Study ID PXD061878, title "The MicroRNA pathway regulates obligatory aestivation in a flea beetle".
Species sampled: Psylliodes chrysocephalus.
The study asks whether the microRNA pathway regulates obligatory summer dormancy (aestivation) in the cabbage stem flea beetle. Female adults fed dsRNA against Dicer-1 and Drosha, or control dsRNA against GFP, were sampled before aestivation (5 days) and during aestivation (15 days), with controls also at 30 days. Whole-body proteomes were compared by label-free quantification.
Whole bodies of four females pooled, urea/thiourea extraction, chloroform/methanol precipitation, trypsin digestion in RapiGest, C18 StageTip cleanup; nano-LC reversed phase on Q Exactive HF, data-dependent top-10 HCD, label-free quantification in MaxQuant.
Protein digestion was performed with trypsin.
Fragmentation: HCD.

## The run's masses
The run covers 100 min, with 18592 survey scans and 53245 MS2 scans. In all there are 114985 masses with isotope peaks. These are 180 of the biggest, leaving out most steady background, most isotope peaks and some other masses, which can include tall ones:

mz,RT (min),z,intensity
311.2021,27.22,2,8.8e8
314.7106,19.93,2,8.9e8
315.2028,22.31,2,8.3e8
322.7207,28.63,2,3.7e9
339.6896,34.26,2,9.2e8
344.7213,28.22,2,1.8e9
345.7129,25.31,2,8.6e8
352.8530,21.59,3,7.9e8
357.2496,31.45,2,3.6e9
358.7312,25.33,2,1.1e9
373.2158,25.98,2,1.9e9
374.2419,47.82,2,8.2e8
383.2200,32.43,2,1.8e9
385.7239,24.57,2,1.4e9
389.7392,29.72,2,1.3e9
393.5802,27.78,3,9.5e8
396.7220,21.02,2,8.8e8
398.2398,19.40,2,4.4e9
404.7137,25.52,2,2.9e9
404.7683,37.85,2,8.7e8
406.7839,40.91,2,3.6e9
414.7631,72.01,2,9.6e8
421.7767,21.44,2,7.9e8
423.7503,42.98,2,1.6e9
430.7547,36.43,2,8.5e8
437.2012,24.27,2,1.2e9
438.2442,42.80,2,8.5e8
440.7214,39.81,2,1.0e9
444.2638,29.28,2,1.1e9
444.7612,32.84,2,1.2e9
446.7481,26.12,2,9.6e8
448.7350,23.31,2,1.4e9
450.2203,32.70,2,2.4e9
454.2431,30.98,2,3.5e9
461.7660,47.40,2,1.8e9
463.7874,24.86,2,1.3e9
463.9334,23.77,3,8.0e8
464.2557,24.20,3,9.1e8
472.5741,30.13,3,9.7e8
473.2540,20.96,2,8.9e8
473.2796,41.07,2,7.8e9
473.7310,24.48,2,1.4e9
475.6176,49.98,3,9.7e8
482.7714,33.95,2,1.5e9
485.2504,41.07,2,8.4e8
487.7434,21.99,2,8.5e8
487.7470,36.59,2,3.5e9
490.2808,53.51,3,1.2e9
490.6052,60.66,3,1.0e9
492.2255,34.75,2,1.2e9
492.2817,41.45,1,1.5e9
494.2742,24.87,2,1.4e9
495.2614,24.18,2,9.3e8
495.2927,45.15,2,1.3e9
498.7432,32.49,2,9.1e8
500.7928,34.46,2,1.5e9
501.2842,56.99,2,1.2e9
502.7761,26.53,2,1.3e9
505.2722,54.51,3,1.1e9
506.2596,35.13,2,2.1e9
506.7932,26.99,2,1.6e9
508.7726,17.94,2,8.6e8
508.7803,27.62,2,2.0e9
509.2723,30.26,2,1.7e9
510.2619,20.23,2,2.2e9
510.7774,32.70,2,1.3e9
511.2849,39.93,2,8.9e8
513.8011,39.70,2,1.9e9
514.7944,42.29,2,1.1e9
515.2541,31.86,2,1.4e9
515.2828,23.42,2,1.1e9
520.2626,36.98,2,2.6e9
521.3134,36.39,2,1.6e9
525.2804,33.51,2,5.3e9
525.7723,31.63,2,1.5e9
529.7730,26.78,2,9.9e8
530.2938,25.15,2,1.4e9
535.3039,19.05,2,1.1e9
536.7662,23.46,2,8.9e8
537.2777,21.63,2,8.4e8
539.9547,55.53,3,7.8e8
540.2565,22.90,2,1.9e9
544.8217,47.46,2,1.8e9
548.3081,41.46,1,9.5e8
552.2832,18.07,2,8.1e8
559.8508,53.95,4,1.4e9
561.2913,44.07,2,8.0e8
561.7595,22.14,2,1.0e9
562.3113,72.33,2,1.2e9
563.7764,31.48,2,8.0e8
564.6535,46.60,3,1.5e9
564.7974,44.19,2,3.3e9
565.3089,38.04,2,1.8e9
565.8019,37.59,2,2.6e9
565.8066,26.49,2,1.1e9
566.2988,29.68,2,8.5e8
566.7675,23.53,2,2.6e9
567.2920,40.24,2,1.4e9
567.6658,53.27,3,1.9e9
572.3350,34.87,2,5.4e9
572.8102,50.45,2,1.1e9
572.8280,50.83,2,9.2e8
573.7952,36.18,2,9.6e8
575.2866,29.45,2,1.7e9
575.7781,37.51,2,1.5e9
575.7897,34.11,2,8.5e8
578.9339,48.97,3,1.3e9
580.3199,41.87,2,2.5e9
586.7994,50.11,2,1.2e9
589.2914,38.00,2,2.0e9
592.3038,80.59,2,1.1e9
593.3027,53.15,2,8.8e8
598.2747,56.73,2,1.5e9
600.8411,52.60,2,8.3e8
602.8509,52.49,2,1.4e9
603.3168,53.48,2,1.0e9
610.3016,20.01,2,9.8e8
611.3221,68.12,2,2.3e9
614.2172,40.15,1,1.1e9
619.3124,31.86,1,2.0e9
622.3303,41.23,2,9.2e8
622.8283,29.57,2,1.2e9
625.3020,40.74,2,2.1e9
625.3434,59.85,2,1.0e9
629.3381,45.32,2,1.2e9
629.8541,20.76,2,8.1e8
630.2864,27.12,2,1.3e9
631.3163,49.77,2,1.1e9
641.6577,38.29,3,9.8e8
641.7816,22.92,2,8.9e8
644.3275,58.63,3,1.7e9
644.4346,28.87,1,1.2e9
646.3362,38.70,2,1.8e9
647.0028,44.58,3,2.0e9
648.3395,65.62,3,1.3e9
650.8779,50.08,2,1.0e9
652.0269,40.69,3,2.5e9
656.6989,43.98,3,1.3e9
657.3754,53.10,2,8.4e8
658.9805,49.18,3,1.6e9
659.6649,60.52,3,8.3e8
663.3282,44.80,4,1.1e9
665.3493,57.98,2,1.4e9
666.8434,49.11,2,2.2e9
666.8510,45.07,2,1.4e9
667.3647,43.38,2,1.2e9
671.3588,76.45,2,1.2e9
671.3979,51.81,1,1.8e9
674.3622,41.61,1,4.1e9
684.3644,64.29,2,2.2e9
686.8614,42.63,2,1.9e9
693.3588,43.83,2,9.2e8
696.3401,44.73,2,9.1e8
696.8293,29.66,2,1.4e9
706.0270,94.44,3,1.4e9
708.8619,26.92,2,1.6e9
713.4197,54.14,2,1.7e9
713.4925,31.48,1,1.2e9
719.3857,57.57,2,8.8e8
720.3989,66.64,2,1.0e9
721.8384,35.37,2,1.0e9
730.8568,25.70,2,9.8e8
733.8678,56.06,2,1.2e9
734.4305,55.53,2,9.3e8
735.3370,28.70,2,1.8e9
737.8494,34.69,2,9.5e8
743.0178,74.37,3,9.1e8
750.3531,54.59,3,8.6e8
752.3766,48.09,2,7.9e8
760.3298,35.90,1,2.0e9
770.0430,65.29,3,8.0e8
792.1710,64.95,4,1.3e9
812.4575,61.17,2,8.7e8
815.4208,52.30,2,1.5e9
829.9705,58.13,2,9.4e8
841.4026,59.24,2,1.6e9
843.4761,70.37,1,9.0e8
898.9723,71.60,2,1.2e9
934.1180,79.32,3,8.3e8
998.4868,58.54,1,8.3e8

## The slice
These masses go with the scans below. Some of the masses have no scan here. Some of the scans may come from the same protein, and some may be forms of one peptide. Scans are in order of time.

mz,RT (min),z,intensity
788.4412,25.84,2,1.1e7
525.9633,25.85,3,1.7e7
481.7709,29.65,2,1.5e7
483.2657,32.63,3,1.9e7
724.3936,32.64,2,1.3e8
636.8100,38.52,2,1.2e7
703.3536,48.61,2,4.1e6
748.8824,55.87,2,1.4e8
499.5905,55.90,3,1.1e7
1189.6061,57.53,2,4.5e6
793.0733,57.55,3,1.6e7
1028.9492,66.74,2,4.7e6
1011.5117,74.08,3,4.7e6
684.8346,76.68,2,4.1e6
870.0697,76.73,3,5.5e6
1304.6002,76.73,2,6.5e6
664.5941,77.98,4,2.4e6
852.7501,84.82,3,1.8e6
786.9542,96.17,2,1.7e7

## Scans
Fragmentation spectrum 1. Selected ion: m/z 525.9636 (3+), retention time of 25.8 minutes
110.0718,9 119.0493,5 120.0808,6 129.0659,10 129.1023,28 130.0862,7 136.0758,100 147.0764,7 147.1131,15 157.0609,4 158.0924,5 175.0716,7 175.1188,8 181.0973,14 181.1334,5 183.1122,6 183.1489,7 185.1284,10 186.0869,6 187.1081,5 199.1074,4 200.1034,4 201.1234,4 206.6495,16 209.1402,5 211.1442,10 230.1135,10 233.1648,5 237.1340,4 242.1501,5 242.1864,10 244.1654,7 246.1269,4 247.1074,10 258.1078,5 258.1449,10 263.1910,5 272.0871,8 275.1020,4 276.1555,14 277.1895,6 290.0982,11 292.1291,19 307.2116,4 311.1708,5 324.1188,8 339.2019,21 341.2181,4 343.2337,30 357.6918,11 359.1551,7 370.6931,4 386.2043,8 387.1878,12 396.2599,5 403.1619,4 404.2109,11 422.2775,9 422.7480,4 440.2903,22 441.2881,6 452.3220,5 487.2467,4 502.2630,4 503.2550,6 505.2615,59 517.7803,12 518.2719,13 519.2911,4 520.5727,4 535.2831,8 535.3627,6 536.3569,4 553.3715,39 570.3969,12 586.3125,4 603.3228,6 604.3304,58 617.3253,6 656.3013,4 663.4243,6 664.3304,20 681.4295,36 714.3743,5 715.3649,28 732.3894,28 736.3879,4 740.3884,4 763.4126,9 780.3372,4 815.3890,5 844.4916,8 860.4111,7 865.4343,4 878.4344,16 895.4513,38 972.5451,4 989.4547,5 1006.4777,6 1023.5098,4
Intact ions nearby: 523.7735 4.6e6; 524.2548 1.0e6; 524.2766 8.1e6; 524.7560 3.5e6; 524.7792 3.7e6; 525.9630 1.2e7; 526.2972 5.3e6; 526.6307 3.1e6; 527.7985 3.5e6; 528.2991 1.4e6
Ranking:
1. KLTPLQYQVTQEK, probability 0.99
Protein: Peptide-methionine (R)-S-oxide reductase (PSYICH_LOCUS863, A0A9P0CBJ6)
Interpreted peaks: y1-H2O at 129.10, y1-NH3 at 130.09, Imm-Y at 136.08, y1 at 147.11, internal TP-H2O at 181.10, internal VT-H2O at 183.11, internal PL-CO at 183.15, internal TP at 199.11, internal VT at 201.12, internal PL at 211.14, internal TQ at 230.11, internal LQ at 242.15, b2 at 242.19, internal QE at 258.11, y2-H2O at 258.14, y2 at 276.16, b5^2 at 277.19, internal QY at 292.13, internal PLQ at 339.20, b6^2 at 341.22, b3 at 343.23, y6-H2O^2 at 357.69, internal TQE at 359.16, y3-H2O at 386.20, y3-NH3 at 387.19, y3 at 404.21, b4-H2O at 422.28, b7^2 at 422.75, b4 at 440.29, y4-H2O at 487.25, internal PLQY at 502.26, y8-H2O^2 at 503.26, y4 at 505.26, b5-H2O at 535.36, b5 at 553.37, y5 at 604.33, y10^2 at 617.33, b6-H2O at 663.42, b6 at 681.43, y6-H2O at 714.37, y6-NH3 at 715.36, y6 at 732.39, b7 at 844.49, y7 at 895.45, b8 at 972.55, y8-NH3 at 1006.48, y8 at 1023.51

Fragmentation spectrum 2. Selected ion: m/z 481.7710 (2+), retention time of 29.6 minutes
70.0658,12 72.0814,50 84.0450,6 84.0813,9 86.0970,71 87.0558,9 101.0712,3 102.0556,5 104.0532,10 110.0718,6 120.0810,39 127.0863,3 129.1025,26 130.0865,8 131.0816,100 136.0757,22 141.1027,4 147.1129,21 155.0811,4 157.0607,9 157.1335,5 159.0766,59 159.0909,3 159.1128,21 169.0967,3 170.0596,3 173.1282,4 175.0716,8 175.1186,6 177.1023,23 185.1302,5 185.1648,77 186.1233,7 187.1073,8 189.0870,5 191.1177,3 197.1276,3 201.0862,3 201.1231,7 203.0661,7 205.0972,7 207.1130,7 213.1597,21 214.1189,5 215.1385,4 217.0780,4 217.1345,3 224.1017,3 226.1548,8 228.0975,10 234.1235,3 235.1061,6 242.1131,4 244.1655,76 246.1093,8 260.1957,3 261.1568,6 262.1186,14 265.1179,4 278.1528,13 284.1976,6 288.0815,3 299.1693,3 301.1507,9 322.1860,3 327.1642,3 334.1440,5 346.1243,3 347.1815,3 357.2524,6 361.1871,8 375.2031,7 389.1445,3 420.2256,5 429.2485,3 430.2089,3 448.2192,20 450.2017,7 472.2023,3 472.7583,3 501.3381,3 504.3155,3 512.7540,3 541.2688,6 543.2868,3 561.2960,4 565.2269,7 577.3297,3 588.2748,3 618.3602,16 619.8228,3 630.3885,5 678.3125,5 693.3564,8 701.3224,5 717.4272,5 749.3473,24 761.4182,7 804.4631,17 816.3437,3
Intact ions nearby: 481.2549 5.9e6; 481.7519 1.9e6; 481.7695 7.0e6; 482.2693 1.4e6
Ranking:
1. SASVNFIPK, probability 0.99
Protein: Peptide-methionine (R)-S-oxide reductase (PSYICH_LOCUS863, A0A9P0CBJ6)
Interpreted peaks: Imm-P at 70.07, Imm-V at 72.08, Imm-K-NH3 at 84.08, Imm-L/I at 86.10, Imm-N at 87.06, Imm-F at 120.08, y1-H2O at 129.10, y1-NH3 at 130.09, a2 at 131.08, y1 at 147.11, b2 at 159.08, internal SV-CO at 159.11, internal SV-H2O at 169.10, internal VN-CO at 186.12, internal SV at 187.11, internal VN at 214.12, y2-H2O at 226.15, b3-H2O at 228.10, internal NF-CO at 234.12, y2 at 244.17, b3 at 246.11, internal NF at 262.12, internal SVN at 301.15, b4-H2O at 327.16, y3 at 357.25, internal VNF at 361.19, internal NFI at 375.20, y8-H2O^2 at 429.25, internal SVNF at 448.22, prec-H2O^2 at 472.76, y4 at 504.32, b6-H2O at 588.27, y5 at 618.36, y6 at 717.43, y7 at 804.46

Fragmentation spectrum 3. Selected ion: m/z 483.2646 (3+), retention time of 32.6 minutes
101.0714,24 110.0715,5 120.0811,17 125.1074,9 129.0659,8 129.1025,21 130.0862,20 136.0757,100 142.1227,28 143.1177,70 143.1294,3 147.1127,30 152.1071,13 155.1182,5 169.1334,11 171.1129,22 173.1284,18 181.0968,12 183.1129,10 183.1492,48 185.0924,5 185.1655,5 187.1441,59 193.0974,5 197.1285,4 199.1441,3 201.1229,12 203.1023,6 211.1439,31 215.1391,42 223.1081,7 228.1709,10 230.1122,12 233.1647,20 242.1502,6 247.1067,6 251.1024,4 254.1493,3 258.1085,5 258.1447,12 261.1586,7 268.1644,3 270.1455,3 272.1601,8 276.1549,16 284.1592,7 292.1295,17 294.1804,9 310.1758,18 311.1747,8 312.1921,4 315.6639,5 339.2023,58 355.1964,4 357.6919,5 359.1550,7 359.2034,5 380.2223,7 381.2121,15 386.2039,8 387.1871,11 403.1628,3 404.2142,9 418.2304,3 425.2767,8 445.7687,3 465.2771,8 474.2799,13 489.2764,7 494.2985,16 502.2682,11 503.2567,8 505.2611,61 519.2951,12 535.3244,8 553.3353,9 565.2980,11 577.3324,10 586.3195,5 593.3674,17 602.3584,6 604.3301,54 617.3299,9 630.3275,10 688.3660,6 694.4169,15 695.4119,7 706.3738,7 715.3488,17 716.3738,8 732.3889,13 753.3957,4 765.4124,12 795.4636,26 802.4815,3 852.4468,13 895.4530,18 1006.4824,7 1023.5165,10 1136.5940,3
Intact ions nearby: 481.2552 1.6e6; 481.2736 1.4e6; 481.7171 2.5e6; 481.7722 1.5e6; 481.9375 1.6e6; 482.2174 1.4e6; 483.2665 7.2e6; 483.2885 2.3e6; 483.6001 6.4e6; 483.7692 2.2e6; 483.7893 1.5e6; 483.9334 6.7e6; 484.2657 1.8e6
Against scan 1, this peptide measures about 128.10 Da lighter. The peaks in common include that scan's y2, y3, y4, y5, y6, y7, y8 and y10^2. Moved by the same mass: that scan's b3 to 215.14 (b2 here), b4 to 312.19 (b3 here), b5 to 425.28 (b4 here), b6 to 553.34 (b5 here).
Ranking:
1. LTPLQYQVTQEK, probability 0.99
Protein: Peptide-methionine (R)-S-oxide reductase (PSYICH_LOCUS863, A0A9P0CBJ6)
Interpreted peaks: Imm-Q at 101.07, y1-H2O at 129.10, y1-NH3 at 130.09, Imm-Y at 136.08, y1 at 147.11, a2 at 187.14, b2-H2O at 197.13, b2 at 215.14, y2-H2O at 258.14, y2 at 276.15, b3-H2O at 294.18, b3 at 312.19, internal PLQ at 339.20, y6-H2O^2 at 357.69, internal TQE at 359.16, y3-H2O at 386.20, y3-NH3 at 387.19, y3 at 404.21, b4 at 425.28, internal PLQY at 502.27, y8-H2O^2 at 503.26, y4 at 505.26, b5-H2O at 535.32, b5 at 553.34, y5-H2O at 586.32, y5 at 604.33, y10^2 at 617.33, internal PLQYQ at 630.33, y6 at 732.39, y7 at 895.45, y8-NH3 at 1006.48, y8 at 1023.52, y9 at 1136.59
Another precursor seems to contribute: GLTTVIAYK, charge 2, m/z 483.29; its peaks: b2 at 171.11, b3 at 272.16, y2 at 310.18, y3 at 381.21, y4 at 494.30, y5 at 593.37, y6 at 694.42, y7 at 795.46

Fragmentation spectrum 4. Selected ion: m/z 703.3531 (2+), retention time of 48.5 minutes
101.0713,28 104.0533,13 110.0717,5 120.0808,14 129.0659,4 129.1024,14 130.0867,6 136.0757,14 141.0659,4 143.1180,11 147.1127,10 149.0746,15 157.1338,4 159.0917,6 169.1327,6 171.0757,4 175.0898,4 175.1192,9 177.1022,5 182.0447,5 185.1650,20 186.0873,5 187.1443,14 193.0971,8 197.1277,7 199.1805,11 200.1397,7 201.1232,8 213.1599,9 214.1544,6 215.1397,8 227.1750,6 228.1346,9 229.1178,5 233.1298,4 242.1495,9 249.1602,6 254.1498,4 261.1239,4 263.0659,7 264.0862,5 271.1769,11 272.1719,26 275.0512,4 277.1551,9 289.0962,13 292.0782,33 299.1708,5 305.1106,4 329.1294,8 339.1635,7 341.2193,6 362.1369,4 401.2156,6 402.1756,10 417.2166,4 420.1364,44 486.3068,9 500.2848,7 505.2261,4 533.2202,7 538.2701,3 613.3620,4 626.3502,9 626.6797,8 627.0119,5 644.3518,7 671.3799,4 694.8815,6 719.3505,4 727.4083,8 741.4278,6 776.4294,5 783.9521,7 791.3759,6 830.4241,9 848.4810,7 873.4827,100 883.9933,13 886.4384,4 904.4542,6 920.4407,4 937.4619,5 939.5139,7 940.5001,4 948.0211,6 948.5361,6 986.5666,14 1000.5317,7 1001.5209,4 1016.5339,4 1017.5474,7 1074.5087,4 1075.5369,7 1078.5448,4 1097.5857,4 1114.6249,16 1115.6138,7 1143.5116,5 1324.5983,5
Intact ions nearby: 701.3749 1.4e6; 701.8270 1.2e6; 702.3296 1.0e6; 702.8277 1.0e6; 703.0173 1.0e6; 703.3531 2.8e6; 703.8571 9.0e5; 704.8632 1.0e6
Ranking:
1. MC(cam)QLPYIVEPR, probability 0.99
Protein: Metaxin (PSYICH_LOCUS8879, A0A9P0CYE8)
Interpreted peaks: Imm-Q at 101.07, Imm-M at 104.05, Imm-Y at 136.08, y1 at 175.12, a2 at 264.09, y2 at 272.17, b2 at 292.08, y3 at 401.22, b3 at 420.14, y4 at 500.28, a4 at 505.23, b4 at 533.22, y5 at 613.36, y6 at 776.43, y7 at 873.48, y8 at 986.57, y9 at 1114.62

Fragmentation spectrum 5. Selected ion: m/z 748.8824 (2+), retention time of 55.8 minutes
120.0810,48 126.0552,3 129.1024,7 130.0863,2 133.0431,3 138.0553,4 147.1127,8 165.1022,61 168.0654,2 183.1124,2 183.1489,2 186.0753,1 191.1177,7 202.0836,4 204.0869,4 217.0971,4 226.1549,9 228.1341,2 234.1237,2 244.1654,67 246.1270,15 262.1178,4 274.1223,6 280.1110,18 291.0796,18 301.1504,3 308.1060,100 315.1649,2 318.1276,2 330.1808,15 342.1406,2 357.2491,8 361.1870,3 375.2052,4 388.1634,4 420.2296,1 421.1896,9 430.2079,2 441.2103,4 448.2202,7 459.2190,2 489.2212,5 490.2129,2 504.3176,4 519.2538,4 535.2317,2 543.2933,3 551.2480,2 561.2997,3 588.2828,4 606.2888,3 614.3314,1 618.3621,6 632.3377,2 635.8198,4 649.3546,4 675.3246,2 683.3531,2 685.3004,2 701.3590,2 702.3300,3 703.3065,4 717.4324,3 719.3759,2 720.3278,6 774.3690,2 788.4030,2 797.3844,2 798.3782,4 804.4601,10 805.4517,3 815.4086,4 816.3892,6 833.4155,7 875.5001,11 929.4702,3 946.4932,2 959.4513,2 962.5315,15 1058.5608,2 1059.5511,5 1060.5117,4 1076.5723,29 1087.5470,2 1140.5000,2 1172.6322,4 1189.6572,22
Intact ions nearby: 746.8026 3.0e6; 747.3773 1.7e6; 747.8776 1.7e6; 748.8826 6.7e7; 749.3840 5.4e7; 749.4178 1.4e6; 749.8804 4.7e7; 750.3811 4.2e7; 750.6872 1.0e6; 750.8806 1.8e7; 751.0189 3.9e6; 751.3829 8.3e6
Against scan 2, this peptide measures about 534.22 Da heavier. Recurring here: that scan's y1, y2, y3, y4, y5, y6 and y7.
Ranking:
1. FC(cam)INSASVNFIPK, probability 0.99
Protein: Peptide-methionine (R)-S-oxide reductase (PSYICH_LOCUS863, A0A9P0CBJ6)
Interpreted peaks: Imm-F at 120.08, y1-H2O at 129.10, y1-NH3 at 130.09, Imm-C(cam) at 133.04, y1 at 147.11, internal NS at 202.08, y2-H2O at 226.15, internal IN at 228.13, internal NF-CO at 234.12, y2 at 244.17, internal C(cam)I-CO at 246.13, internal NF at 262.12, internal C(cam)I at 274.12, a2 at 280.11, internal SVN at 301.15, b2 at 308.11, internal INS at 315.16, y3 at 357.25, internal VNF at 361.19, internal NFI at 375.21, internal C(cam)IN at 388.16, b3 at 421.19, internal SVNF at 448.22, y4 at 504.32, b4 at 535.23, y5 at 618.36, y6 at 717.43, y7 at 804.46, y8 at 875.50, y9 at 962.53, y10-H2O at 1058.56, y10-NH3 at 1059.55, y10 at 1076.57, y11-NH3 at 1172.63, y11 at 1189.66

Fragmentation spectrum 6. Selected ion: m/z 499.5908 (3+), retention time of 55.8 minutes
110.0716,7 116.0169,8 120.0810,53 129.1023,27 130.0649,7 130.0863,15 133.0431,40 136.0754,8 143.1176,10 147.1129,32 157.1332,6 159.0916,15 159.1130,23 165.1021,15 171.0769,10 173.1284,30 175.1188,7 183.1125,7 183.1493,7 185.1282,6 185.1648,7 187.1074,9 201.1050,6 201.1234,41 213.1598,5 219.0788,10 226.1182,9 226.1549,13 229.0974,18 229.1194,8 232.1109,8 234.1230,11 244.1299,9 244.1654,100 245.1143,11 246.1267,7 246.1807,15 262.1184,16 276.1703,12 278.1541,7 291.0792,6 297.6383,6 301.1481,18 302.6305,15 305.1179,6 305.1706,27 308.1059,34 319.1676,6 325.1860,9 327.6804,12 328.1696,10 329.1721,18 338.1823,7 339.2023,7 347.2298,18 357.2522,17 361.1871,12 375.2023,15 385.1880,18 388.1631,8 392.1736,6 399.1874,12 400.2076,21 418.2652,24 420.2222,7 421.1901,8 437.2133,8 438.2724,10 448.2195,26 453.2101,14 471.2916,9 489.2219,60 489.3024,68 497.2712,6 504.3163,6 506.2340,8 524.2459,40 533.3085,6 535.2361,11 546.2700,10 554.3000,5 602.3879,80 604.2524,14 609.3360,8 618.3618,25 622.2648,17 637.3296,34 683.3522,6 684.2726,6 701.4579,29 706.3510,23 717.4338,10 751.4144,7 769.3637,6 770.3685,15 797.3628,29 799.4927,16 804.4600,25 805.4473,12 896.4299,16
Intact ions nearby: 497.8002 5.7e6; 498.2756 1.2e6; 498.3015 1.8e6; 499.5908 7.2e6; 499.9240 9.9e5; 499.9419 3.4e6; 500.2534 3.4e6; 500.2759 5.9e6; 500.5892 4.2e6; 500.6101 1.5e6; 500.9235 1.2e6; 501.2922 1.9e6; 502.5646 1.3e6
The same neutral mass as scan 5, in a different charge state and at about the same time. Recurring here: scan 5's b4, y1, y2, y3, y4, y5, y6 and y7.
Ranking:
1. FC(cam)INSASVNFIPK, probability 0.99
Protein: Peptide-methionine (R)-S-oxide reductase (PSYICH_LOCUS863, A0A9P0CBJ6)
Interpreted peaks: Imm-F at 120.08, y1-H2O at 129.10, y1-NH3 at 130.09, Imm-C(cam) at 133.04, y1 at 147.11, y2-H2O at 226.15, y2 at 244.17, internal SVN at 301.15, b2 at 308.11, y3 at 357.25, internal VNF at 361.19, internal NFI at 375.20, internal C(cam)IN at 388.16, b3 at 421.19, internal SVNF at 448.22, y4 at 504.32, b4 at 535.24, b5-H2O at 604.25, y5 at 618.36, b5 at 622.26, y6 at 717.43, y7 at 804.46

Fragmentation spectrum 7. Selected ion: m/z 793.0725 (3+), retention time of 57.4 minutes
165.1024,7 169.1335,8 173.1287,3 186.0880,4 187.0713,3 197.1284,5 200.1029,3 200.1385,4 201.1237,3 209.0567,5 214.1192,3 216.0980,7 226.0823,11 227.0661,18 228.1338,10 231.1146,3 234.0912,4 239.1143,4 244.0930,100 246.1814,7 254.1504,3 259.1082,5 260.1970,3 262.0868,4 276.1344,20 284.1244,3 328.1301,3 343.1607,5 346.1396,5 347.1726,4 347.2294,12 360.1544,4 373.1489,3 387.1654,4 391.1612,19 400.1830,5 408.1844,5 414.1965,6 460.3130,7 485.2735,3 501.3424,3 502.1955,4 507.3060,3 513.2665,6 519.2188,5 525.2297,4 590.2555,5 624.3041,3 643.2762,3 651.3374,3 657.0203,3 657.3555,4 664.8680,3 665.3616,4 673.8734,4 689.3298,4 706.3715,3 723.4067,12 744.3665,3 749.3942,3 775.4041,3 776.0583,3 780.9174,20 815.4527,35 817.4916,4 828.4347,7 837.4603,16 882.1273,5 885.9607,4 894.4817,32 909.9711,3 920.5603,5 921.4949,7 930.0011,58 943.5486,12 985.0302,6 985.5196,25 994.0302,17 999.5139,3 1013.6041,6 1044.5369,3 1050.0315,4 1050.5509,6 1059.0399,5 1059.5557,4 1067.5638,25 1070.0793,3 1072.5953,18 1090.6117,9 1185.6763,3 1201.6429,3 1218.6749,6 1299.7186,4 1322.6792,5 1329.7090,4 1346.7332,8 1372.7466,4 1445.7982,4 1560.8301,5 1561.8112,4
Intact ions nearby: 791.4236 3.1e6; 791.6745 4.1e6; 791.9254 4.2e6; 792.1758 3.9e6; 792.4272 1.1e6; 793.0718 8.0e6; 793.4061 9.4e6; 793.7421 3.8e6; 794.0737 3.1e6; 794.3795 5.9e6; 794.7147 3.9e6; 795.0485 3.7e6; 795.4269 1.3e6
Ranking:
1. DQFQANLDVQQFKPEEITVK, probability 0.99
Protein: SHSP domain-containing protein (PSYICH_LOCUS5538, A0A9P0CQM6)
Interpreted peaks: internal TV-CO at 173.13, internal AN at 186.09, internal QA at 200.10, internal NL-CO at 200.14, internal TV at 201.12, a2 at 216.10, b2-H2O at 226.08, b2-NH3 at 227.07, internal NL at 228.13, b2 at 244.09, y2 at 246.18, internal QF at 276.13, internal NLD at 343.16, internal FQA at 347.17, y3 at 347.23, b3-H2O at 373.15, b3 at 391.16, internal ANLD at 414.20, y4 at 460.31, b4-NH3 at 502.20, b4 at 519.22, b5 at 590.26, y11-H2O^2 at 664.87, y11-NH3^2 at 665.36, y11^2 at 673.87, y12^2 at 723.41, y13^2 at 780.92, y7 at 815.45, y14^2 at 837.46, y15-NH3^2 at 885.96, y15^2 at 894.48, y16-NH3^2 at 921.49, y16^2 at 930.00, y8 at 943.55, y17-H2O^2 at 985.03, y17-NH3^2 at 985.52, y17^2 at 994.03, y18^2 at 1067.56, y9-H2O at 1072.60, y9 at 1090.61, y10-NH3 at 1201.64, y10 at 1218.67, y11-NH3 at 1329.71, y11 at 1346.73, y12 at 1445.80, y13 at 1560.83

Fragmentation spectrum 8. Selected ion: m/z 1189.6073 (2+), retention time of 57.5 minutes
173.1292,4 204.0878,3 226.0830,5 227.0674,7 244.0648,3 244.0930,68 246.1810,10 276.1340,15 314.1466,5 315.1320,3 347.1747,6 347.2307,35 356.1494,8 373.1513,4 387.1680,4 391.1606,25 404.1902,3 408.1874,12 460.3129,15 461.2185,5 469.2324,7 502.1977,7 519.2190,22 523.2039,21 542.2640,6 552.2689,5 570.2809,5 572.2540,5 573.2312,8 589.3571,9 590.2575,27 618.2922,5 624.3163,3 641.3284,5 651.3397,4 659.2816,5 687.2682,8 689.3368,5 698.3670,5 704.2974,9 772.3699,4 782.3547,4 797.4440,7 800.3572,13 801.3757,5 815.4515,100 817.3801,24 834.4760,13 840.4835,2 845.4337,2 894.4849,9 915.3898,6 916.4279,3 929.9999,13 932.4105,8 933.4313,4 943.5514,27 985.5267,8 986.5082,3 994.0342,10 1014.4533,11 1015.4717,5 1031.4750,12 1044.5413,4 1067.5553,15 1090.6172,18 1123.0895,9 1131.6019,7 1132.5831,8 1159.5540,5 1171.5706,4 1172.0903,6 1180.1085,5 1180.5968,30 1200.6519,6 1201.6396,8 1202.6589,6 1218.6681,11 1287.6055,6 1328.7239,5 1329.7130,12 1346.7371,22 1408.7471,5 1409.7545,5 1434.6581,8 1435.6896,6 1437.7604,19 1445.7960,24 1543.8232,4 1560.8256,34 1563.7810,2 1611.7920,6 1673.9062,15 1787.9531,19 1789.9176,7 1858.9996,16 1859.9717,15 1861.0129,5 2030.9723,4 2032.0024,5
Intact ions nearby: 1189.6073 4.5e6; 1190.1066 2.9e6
Ranking:
1. DQFQANLDVQQFKPEEITVK via the M+1 peak, probability 0.99
Protein: SHSP domain-containing protein (PSYICH_LOCUS5538, A0A9P0CQM6)
Interpreted peaks: b2-H2O at 226.08, b2-NH3 at 227.07, b2 at 244.09, y2 at 246.18, internal QF at 276.13, internal QAN at 314.15, y3 at 347.23, b3-H2O at 373.15, b3 at 391.16, internal QFQ at 404.19, y4 at 460.31, internal PEEI at 469.23, b4-NH3 at 502.20, b4 at 519.22, internal PEEIT at 570.28, b5-H2O at 572.25, b5-NH3 at 573.23, y5 at 589.36, b5 at 590.26, b6-NH3 at 687.27, b6 at 704.30, y7-H2O at 797.44, b7-NH3 at 800.36, y7 at 815.45, b7 at 817.38, y15^2 at 894.48, b8-NH3 at 915.39, y16^2 at 930.00, b8 at 932.41, y8 at 943.55, y17-NH3^2 at 985.53, y17^2 at 994.03, b9-NH3 at 1014.45, b9 at 1031.48, y18^2 at 1067.56, y9 at 1090.62, y19-NH3^2 at 1123.09, y19^2 at 1131.60, b10 at 1159.55, prec-H2O^2 at 1180.11, prec-NH3^2 at 1180.60, y10-H2O at 1200.65, y10-NH3 at 1201.64, y10 at 1218.67, b11 at 1287.61, y11-H2O at 1328.72, y11-NH3 at 1329.71, y11 at 1346.74, b12 at 1434.66, y12 at 1445.80, y13-NH3 at 1543.82, y13 at 1560.83, y14 at 1673.91, y15 at 1787.95, y16 at 1859.00, b17 at 2030.97

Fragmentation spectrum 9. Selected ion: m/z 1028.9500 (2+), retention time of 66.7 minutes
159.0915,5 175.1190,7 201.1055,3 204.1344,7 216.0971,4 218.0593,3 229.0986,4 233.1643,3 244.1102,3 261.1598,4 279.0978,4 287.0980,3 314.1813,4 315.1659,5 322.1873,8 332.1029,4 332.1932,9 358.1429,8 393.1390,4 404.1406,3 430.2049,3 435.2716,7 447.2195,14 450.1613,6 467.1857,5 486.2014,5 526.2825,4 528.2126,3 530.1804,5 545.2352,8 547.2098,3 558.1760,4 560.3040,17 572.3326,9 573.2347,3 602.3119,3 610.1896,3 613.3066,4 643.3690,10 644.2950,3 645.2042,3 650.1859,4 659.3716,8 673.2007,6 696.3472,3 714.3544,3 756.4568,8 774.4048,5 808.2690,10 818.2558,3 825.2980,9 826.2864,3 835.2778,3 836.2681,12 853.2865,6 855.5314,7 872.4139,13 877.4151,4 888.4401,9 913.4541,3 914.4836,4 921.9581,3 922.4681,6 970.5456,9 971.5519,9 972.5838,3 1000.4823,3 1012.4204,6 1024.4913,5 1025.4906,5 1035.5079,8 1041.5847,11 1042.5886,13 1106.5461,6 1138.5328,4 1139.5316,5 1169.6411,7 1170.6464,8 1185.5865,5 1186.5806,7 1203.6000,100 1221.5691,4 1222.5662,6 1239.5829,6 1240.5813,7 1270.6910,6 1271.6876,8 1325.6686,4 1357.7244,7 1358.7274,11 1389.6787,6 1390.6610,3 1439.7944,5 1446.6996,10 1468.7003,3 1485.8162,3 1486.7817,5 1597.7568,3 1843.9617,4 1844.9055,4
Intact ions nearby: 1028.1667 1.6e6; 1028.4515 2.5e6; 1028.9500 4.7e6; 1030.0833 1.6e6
Ranking:
1. YDNGC(cam)GWPAFNDVLDQGK via the M+1 peak, probability 0.99
Protein: Peptide-methionine (R)-S-oxide reductase (PSYICH_LOCUS863, A0A9P0CBJ6)
Interpreted peaks: Imm-W at 159.09, y2 at 204.13, internal GC(cam) at 218.06, internal GW at 244.11, b2 at 279.10, internal DNG at 287.10, y3-H2O at 314.18, y3-NH3 at 315.17, internal NGC(cam) at 332.10, y3 at 332.19, b3 at 393.14, internal C(cam)GW at 404.14, internal PAFN at 430.20, y4 at 447.22, b4 at 450.16, internal PAFND at 545.24, y5 at 560.30, b5 at 610.19, b6-NH3 at 650.19, y6 at 659.37, y7 at 774.40, a7 at 825.30, b7-H2O at 835.28, b7-NH3 at 836.27, b7 at 853.29, y8 at 888.44, y9 at 1035.51, y10 at 1106.55, y11-H2O at 1185.59, y11-NH3 at 1186.58, y11 at 1203.60, y12 at 1389.68, y13 at 1446.70

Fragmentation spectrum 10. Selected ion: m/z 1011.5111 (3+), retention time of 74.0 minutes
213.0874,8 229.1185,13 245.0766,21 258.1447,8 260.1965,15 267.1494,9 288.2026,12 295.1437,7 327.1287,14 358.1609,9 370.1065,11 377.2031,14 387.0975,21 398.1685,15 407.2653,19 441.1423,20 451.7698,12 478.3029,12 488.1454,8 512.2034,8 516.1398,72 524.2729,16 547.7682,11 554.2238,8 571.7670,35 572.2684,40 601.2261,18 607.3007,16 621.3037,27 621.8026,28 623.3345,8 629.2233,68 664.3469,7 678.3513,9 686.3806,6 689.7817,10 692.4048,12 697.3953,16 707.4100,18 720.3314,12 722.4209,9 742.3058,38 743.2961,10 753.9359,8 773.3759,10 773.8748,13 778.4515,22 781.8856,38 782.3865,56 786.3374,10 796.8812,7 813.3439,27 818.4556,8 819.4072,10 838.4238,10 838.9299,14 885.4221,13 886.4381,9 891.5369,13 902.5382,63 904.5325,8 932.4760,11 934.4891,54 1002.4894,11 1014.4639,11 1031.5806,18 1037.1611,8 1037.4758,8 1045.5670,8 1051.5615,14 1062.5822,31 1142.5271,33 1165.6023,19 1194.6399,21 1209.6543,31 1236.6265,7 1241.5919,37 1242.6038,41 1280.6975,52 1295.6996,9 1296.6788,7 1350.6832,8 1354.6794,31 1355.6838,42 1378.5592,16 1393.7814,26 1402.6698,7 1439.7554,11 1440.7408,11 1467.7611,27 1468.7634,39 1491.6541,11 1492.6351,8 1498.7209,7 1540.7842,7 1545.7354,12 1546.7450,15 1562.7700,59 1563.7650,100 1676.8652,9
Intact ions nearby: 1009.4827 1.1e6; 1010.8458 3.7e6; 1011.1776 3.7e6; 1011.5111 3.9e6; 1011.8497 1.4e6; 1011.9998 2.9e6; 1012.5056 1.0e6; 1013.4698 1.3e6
Ranking:
1. FFQPHEVEQVLLPDNANC(cam)LATQAFLK via the M+3 peak, probability 0.98
Protein: Metaxin (PSYICH_LOCUS8879, A0A9P0CYE8)
Interpreted peaks: y2 at 260.20, a2 at 267.15, b2 at 295.14, internal PDN at 327.13, internal EVE at 358.16, internal PDNA at 398.17, y3 at 407.27, y4 at 478.30, b9^2 at 571.77, b9^2 13C at 572.27, b10^2 at 621.30, b10^2 13C at 621.80, y6 at 707.41, internal PHEVEQ at 720.33, y14-NH3^2 at 773.38, y14-NH3^2 13C at 773.87, y7 at 778.45, y14^2 at 781.89, y14^2 13C at 782.39, y15^2 at 838.42, y15^2 13C at 838.93, b7 at 885.42, y8 at 891.54, b8 at 1014.46, y9 at 1051.56, b9 at 1142.53, y10 at 1165.60, b10 at 1241.59, b10 13C at 1242.60, y12 at 1350.68, b11 at 1354.68, b11 13C at 1355.68, b12 at 1467.76, b12 13C at 1468.76, y14-NH3 at 1545.74, y14-NH3 13C at 1546.75, y14 at 1562.77, y14 13C at 1563.77

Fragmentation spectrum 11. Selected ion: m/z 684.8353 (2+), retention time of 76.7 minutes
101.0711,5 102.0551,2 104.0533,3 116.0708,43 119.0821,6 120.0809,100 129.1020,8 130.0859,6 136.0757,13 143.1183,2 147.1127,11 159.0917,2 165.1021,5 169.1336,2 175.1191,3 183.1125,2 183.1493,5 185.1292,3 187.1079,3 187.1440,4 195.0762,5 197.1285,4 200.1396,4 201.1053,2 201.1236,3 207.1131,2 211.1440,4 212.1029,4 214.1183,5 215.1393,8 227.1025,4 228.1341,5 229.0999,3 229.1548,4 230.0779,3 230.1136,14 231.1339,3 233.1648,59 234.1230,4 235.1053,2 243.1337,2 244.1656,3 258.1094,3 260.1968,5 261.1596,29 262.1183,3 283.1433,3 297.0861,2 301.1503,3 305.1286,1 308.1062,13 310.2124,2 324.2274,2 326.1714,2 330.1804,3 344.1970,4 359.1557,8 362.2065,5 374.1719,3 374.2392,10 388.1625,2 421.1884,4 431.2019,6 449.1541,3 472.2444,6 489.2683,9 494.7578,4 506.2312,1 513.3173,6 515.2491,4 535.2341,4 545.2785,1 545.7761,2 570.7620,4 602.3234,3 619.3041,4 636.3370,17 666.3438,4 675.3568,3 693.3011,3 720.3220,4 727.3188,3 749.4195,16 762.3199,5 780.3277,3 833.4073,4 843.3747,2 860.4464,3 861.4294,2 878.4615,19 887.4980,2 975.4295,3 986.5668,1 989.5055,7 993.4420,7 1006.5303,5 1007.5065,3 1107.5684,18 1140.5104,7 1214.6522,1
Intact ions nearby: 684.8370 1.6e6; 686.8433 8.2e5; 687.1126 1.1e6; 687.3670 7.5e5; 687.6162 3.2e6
Compared with scan 5, this peptide measures about 128.09 Da lighter. The peaks in common include scan 5's b2, b3 and b4. Shifted by that mass: scan 5's y2 to 116.07 (y1 here), y3 to 229.15 (y2 here).
Ranking:
1. FC(cam)INSASVNFIP, probability 0.99
Protein: Peptide-methionine (R)-S-oxide reductase (PSYICH_LOCUS863, A0A9P0CBJ6)
Interpreted peaks: y1 at 116.07, Imm-F at 120.08, y2-H2O at 211.14, y2 at 229.15, internal SVN at 301.15, b2 at 308.11, internal C(cam)IN at 388.16, b3 at 421.19, b4 at 535.23, b6 at 693.30, b7-H2O at 762.32, b7 at 780.33, b9-H2O at 975.43, b9 at 993.44, b10 at 1140.51

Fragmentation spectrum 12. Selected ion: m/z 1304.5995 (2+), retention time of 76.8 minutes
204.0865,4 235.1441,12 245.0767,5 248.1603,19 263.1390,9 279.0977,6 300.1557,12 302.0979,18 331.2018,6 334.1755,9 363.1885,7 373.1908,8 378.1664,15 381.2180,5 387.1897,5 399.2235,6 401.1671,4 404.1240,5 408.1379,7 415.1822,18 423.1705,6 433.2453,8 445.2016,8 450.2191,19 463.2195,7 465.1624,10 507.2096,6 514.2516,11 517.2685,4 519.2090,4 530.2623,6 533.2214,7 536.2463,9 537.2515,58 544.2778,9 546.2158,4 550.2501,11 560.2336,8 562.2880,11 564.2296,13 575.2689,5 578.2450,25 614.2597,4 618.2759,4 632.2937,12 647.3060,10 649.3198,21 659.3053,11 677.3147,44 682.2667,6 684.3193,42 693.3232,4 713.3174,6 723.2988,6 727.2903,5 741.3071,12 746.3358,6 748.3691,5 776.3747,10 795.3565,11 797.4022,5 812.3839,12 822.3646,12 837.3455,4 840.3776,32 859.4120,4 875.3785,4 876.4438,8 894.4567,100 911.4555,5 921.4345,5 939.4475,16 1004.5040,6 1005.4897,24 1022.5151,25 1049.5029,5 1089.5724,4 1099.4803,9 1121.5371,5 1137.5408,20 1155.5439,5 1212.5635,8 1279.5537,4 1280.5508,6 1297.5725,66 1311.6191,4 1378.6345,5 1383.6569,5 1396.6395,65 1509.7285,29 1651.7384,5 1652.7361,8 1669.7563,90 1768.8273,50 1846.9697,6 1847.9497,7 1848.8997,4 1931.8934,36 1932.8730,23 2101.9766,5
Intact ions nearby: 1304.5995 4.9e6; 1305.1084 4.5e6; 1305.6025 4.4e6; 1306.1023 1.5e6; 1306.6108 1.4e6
Ranking:
1. VYDEGLYVC(cam)IVC(cam)DQPLFSSDTK, probability 0.99
Protein: Peptide-methionine (R)-S-oxide reductase (PSYICH_LOCUS863, A0A9P0CBJ6)
Interpreted peaks: a2 at 235.14, internal DE at 245.08, y2 at 248.16, b2 at 263.14, internal YD at 279.10, internal EGL at 300.16, internal DEG at 302.10, internal GLY at 334.18, y3 at 363.19, internal VC(cam)I at 373.19, b3 at 378.17, internal C(cam)DQ at 404.12, internal YDE at 408.14, internal DEGL at 415.18, internal YVC(cam) at 423.17, internal GLYV at 433.25, y4 at 450.22, internal EGLY at 463.22, internal YDEG at 465.16, b4 at 507.21, internal C(cam)IVC(cam) at 533.22, y5 at 537.25, b5-H2O at 546.22, b5 at 564.23, internal PLFSSD at 647.31, a6 at 649.32, b6-H2O at 659.31, b6 at 677.31, y6 at 684.32, y7 at 797.40, a7 at 812.38, b7-H2O at 822.36, b7 at 840.38, y8-H2O at 876.44, y8 at 894.46, a8 at 911.46, b8-H2O at 921.43, b8 at 939.45, y9-H2O at 1004.50, y9-NH3 at 1005.49, y9 at 1022.52, b9 at 1099.48, y10 at 1137.54, b10 at 1212.56, y11-H2O at 1279.55, y11-NH3 at 1280.55, y11 at 1297.57, b11 at 1311.62, y12-H2O at 1378.63, y12 at 1396.64, y13 at 1509.73, y14-H2O at 1651.74, y14-NH3 at 1652.74, y14 at 1669.76, y15 at 1768.83, y16 at 1931.89, y18 at 2101.98

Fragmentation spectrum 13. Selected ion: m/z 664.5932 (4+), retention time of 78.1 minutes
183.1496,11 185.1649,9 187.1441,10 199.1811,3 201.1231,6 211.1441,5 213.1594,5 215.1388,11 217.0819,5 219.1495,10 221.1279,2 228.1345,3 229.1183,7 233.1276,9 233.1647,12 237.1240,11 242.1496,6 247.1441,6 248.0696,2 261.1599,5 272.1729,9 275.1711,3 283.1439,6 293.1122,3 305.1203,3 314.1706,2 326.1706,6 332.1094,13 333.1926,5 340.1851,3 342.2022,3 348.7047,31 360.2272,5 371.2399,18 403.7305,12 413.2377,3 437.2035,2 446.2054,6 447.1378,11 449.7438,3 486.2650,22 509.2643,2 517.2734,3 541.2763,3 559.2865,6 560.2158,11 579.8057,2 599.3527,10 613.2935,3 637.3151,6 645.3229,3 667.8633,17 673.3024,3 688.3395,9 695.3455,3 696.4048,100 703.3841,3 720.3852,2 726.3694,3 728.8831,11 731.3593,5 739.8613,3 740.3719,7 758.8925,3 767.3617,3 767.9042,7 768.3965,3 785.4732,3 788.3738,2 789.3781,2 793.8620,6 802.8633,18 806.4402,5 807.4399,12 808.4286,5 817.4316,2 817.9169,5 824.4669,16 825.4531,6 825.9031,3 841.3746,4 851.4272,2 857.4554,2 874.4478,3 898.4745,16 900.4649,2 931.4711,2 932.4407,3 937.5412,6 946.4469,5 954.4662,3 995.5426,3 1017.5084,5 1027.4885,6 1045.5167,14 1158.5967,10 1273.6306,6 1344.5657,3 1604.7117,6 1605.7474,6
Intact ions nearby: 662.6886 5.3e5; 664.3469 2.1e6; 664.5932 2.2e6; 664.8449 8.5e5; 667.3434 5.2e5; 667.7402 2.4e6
Ranking:
1. IFDQHFGTVLDTDDLLQPIDVPR via the M+1 peak, probability 0.99
Protein: SHSP domain-containing protein (PSYICH_LOCUS5538, A0A9P0CQM6)
Interpreted peaks: internal PI-CO at 183.15, internal VL-CO at 185.16, internal TV at 201.12, internal PI at 211.14, internal VL at 213.16, internal DT at 217.08, internal LD at 229.12, a2 at 233.16, internal LQ at 242.15, b2 at 261.16, y2 at 272.17, internal PID at 326.17, internal DTD at 332.11, internal DLL at 342.20, y6^2 at 348.70, y3 at 371.24, y7-H2O^2 at 403.73, internal DTDD at 447.14, y4 at 486.27, b10^2 at 579.81, y5 at 599.35, b11^2 at 637.32, y6 at 696.40, y13-NH3^2 at 740.37, b6 at 788.37, b6 13C at 789.38, b14-H2O^2 at 793.86, b14^2 at 802.86, y7-H2O at 806.44, y7-NH3 at 807.44, y7 at 824.47, y8 at 937.54, b8 at 946.45, b9-H2O at 1027.49, b9 at 1045.52, b10 at 1158.60, b11 at 1273.63, b14 at 1604.71

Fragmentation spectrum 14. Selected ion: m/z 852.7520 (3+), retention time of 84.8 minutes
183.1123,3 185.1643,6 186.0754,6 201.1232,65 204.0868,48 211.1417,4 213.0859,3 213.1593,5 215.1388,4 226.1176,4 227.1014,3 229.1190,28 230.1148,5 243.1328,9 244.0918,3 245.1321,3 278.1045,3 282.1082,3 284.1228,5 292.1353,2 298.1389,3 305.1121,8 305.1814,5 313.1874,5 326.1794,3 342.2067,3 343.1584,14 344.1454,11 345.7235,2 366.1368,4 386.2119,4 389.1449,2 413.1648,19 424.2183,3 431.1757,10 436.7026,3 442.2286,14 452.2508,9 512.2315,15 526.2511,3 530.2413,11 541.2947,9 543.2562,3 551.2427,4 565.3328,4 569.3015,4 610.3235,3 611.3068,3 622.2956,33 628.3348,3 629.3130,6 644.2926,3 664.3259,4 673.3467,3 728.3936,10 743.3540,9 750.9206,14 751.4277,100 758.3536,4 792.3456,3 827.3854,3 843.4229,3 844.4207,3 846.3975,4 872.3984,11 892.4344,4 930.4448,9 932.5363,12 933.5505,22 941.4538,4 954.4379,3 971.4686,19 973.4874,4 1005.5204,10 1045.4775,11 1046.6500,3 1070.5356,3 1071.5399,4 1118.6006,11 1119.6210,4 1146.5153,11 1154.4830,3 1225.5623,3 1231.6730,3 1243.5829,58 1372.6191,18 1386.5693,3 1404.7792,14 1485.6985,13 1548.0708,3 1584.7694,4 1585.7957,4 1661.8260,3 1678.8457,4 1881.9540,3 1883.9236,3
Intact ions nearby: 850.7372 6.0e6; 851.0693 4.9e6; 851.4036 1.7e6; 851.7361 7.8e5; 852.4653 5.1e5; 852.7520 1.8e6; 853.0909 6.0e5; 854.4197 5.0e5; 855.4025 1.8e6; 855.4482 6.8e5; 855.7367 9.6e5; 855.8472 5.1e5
Ranking:
1. DIDSVVENVVIEPTDSDYLFSAK via the M+1 peak, probability 0.99
Protein: SAP domain-containing protein (PSYICH_LOCUS8639, A0A9P0GG65)
Interpreted peaks: internal VI-CO at 185.16, a2 at 201.12, internal VI at 213.16, internal IE-CO at 215.14, internal EP at 227.10, b2 at 229.12, internal IE at 243.13, internal EN at 244.09, y3 at 305.18, internal NVV at 313.19, internal VEN at 343.16, b3 at 344.15, b4-H2O at 413.16, internal YLF at 424.22, b4 at 431.18, internal VVEN at 442.23, y4 at 452.25, b5-H2O at 512.23, b5 at 530.24, y5 at 565.33, b6-H2O at 611.31, y11^2 at 622.30, b6 at 629.31, y6 at 728.39, y13^2 at 743.35, b7 at 758.35, y7 at 843.42, y7 13C at 844.42, b8 at 872.40, y8 at 930.44, b9-NH3 at 954.44, b9 at 971.47, y9 at 1045.48, b10 at 1070.54, b10 13C at 1071.54, y10 at 1146.52, y11-H2O at 1225.56, y11 at 1243.58, y12 at 1372.62, y13 at 1485.70, y14 at 1584.77

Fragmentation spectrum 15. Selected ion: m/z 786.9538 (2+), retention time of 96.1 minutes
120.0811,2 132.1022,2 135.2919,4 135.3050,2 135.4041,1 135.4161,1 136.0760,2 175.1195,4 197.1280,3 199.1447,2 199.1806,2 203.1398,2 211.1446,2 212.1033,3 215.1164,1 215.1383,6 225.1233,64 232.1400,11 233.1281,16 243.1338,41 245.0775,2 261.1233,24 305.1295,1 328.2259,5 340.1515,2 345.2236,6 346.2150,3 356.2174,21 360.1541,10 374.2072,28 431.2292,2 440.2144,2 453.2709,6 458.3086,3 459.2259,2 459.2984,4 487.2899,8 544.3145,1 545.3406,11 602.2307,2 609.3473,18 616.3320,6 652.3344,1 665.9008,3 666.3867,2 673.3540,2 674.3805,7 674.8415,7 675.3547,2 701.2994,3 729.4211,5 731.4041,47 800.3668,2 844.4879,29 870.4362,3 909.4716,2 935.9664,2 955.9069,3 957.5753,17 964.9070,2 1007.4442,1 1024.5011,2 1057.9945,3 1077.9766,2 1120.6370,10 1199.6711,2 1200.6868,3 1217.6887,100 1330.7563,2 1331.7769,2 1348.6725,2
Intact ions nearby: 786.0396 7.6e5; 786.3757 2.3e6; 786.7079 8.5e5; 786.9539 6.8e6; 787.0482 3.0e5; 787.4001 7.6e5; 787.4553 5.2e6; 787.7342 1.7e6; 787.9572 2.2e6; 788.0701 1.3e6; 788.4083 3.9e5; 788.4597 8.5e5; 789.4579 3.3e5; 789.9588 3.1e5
Ranking:
1. (ac)-SILPYLLGESLLGR, probability 0.99
Protein: SHSP domain-containing protein (PSYICH_LOCUS5538, A0A9P0CQM6)
Interpreted peaks: Imm-Y at 136.08, y1 at 175.12, internal LP at 211.14, y2-NH3 at 215.12, a2 at 215.14, b2-H2O at 225.12, y2 at 232.14, internal PY-CO at 233.13, b2 at 243.13, internal PY at 261.12, a3 at 328.23, y3 at 345.22, b3 at 356.22, internal LPY at 374.21, b4 at 453.27, y4 at 458.31, internal ILPY at 487.29, internal PYLLG at 544.31, y5 at 545.34, y11^2 at 609.35, b5 at 616.33, internal PYLLGE at 673.35, y6 at 674.38, b6 at 729.42, y7 at 731.40, y8 at 844.49, y9 at 957.58, y10 at 1120.64, y11-H2O at 1199.67, y11 at 1217.69

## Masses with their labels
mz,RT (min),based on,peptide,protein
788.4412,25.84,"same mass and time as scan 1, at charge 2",KLTPLQYQVTQEK,Peptide-methionine (R)-S-oxide reductase (A0A9P0CBJ6)
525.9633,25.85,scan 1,KLTPLQYQVTQEK,Peptide-methionine (R)-S-oxide reductase (A0A9P0CBJ6)
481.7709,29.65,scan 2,SASVNFIPK,Peptide-methionine (R)-S-oxide reductase (A0A9P0CBJ6)
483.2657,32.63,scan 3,LTPLQYQVTQEK,Peptide-methionine (R)-S-oxide reductase (A0A9P0CBJ6)
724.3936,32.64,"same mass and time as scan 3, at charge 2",LTPLQYQVTQEK,Peptide-methionine (R)-S-oxide reductase (A0A9P0CBJ6)
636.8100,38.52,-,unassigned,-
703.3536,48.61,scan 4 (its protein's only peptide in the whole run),MC(cam)QLPYIVEPR,Metaxin (A0A9P0CYE8) (rests on one peptide)
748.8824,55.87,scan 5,FC(cam)INSASVNFIPK,Peptide-methionine (R)-S-oxide reductase (A0A9P0CBJ6)
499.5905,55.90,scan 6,FC(cam)INSASVNFIPK,Peptide-methionine (R)-S-oxide reductase (A0A9P0CBJ6)
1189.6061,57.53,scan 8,DQFQANLDVQQFKPEEITVK via the M+1 peak,SHSP domain-containing protein (A0A9P0CQM6)
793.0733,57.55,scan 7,DQFQANLDVQQFKPEEITVK,SHSP domain-containing protein (A0A9P0CQM6)
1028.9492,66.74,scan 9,YDNGC(cam)GWPAFNDVLDQGK via the M+1 peak,Peptide-methionine (R)-S-oxide reductase (A0A9P0CBJ6)
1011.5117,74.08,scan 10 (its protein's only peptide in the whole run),FFQPHEVEQVLLPDNANC(cam)LATQAFLK via the M+3 peak,Metaxin (A0A9P0CYE8) (rests on one peptide)
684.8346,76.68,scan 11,FC(cam)INSASVNFIP,Peptide-methionine (R)-S-oxide reductase (A0A9P0CBJ6)
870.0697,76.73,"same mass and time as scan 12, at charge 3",VYDEGLYVC(cam)IVC(cam)DQPLFSSDTK,Peptide-methionine (R)-S-oxide reductase (A0A9P0CBJ6)
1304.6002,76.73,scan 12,VYDEGLYVC(cam)IVC(cam)DQPLFSSDTK,Peptide-methionine (R)-S-oxide reductase (A0A9P0CBJ6)
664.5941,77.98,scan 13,IFDQHFGTVLDTDDLLQPIDVPR via the M+1 peak,SHSP domain-containing protein (A0A9P0CQM6)
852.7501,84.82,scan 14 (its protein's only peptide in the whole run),DIDSVVENVVIEPTDSDYLFSAK via the M+1 peak,SAP domain-containing protein (A0A9P0GG65) (rests on one peptide)
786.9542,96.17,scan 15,(ac)-SILPYLLGESLLGR,SHSP domain-containing protein (A0A9P0CQM6)

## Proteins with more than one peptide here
- Scans 1, 2, 3, 5, 6, 9, 11 and 12: 7 peptides of Peptide-methionine (R)-S-oxide reductase (PSYICH_LOCUS863, A0A9P0CBJ6). These scans cover residues 15-27, 40-79 and 125-137 of its 138 residues.
- Scans 4 and 10: 2 peptides of Metaxin (PSYICH_LOCUS8879, A0A9P0CYE8). These scans cover residues 23-59 of its 259 residues.
- Scans 7, 8, 13 and 15: 3 peptides of SHSP domain-containing protein (PSYICH_LOCUS5538, A0A9P0CQM6). These scans cover residues 2-15, 25-47 and 78-97 of its 186 residues.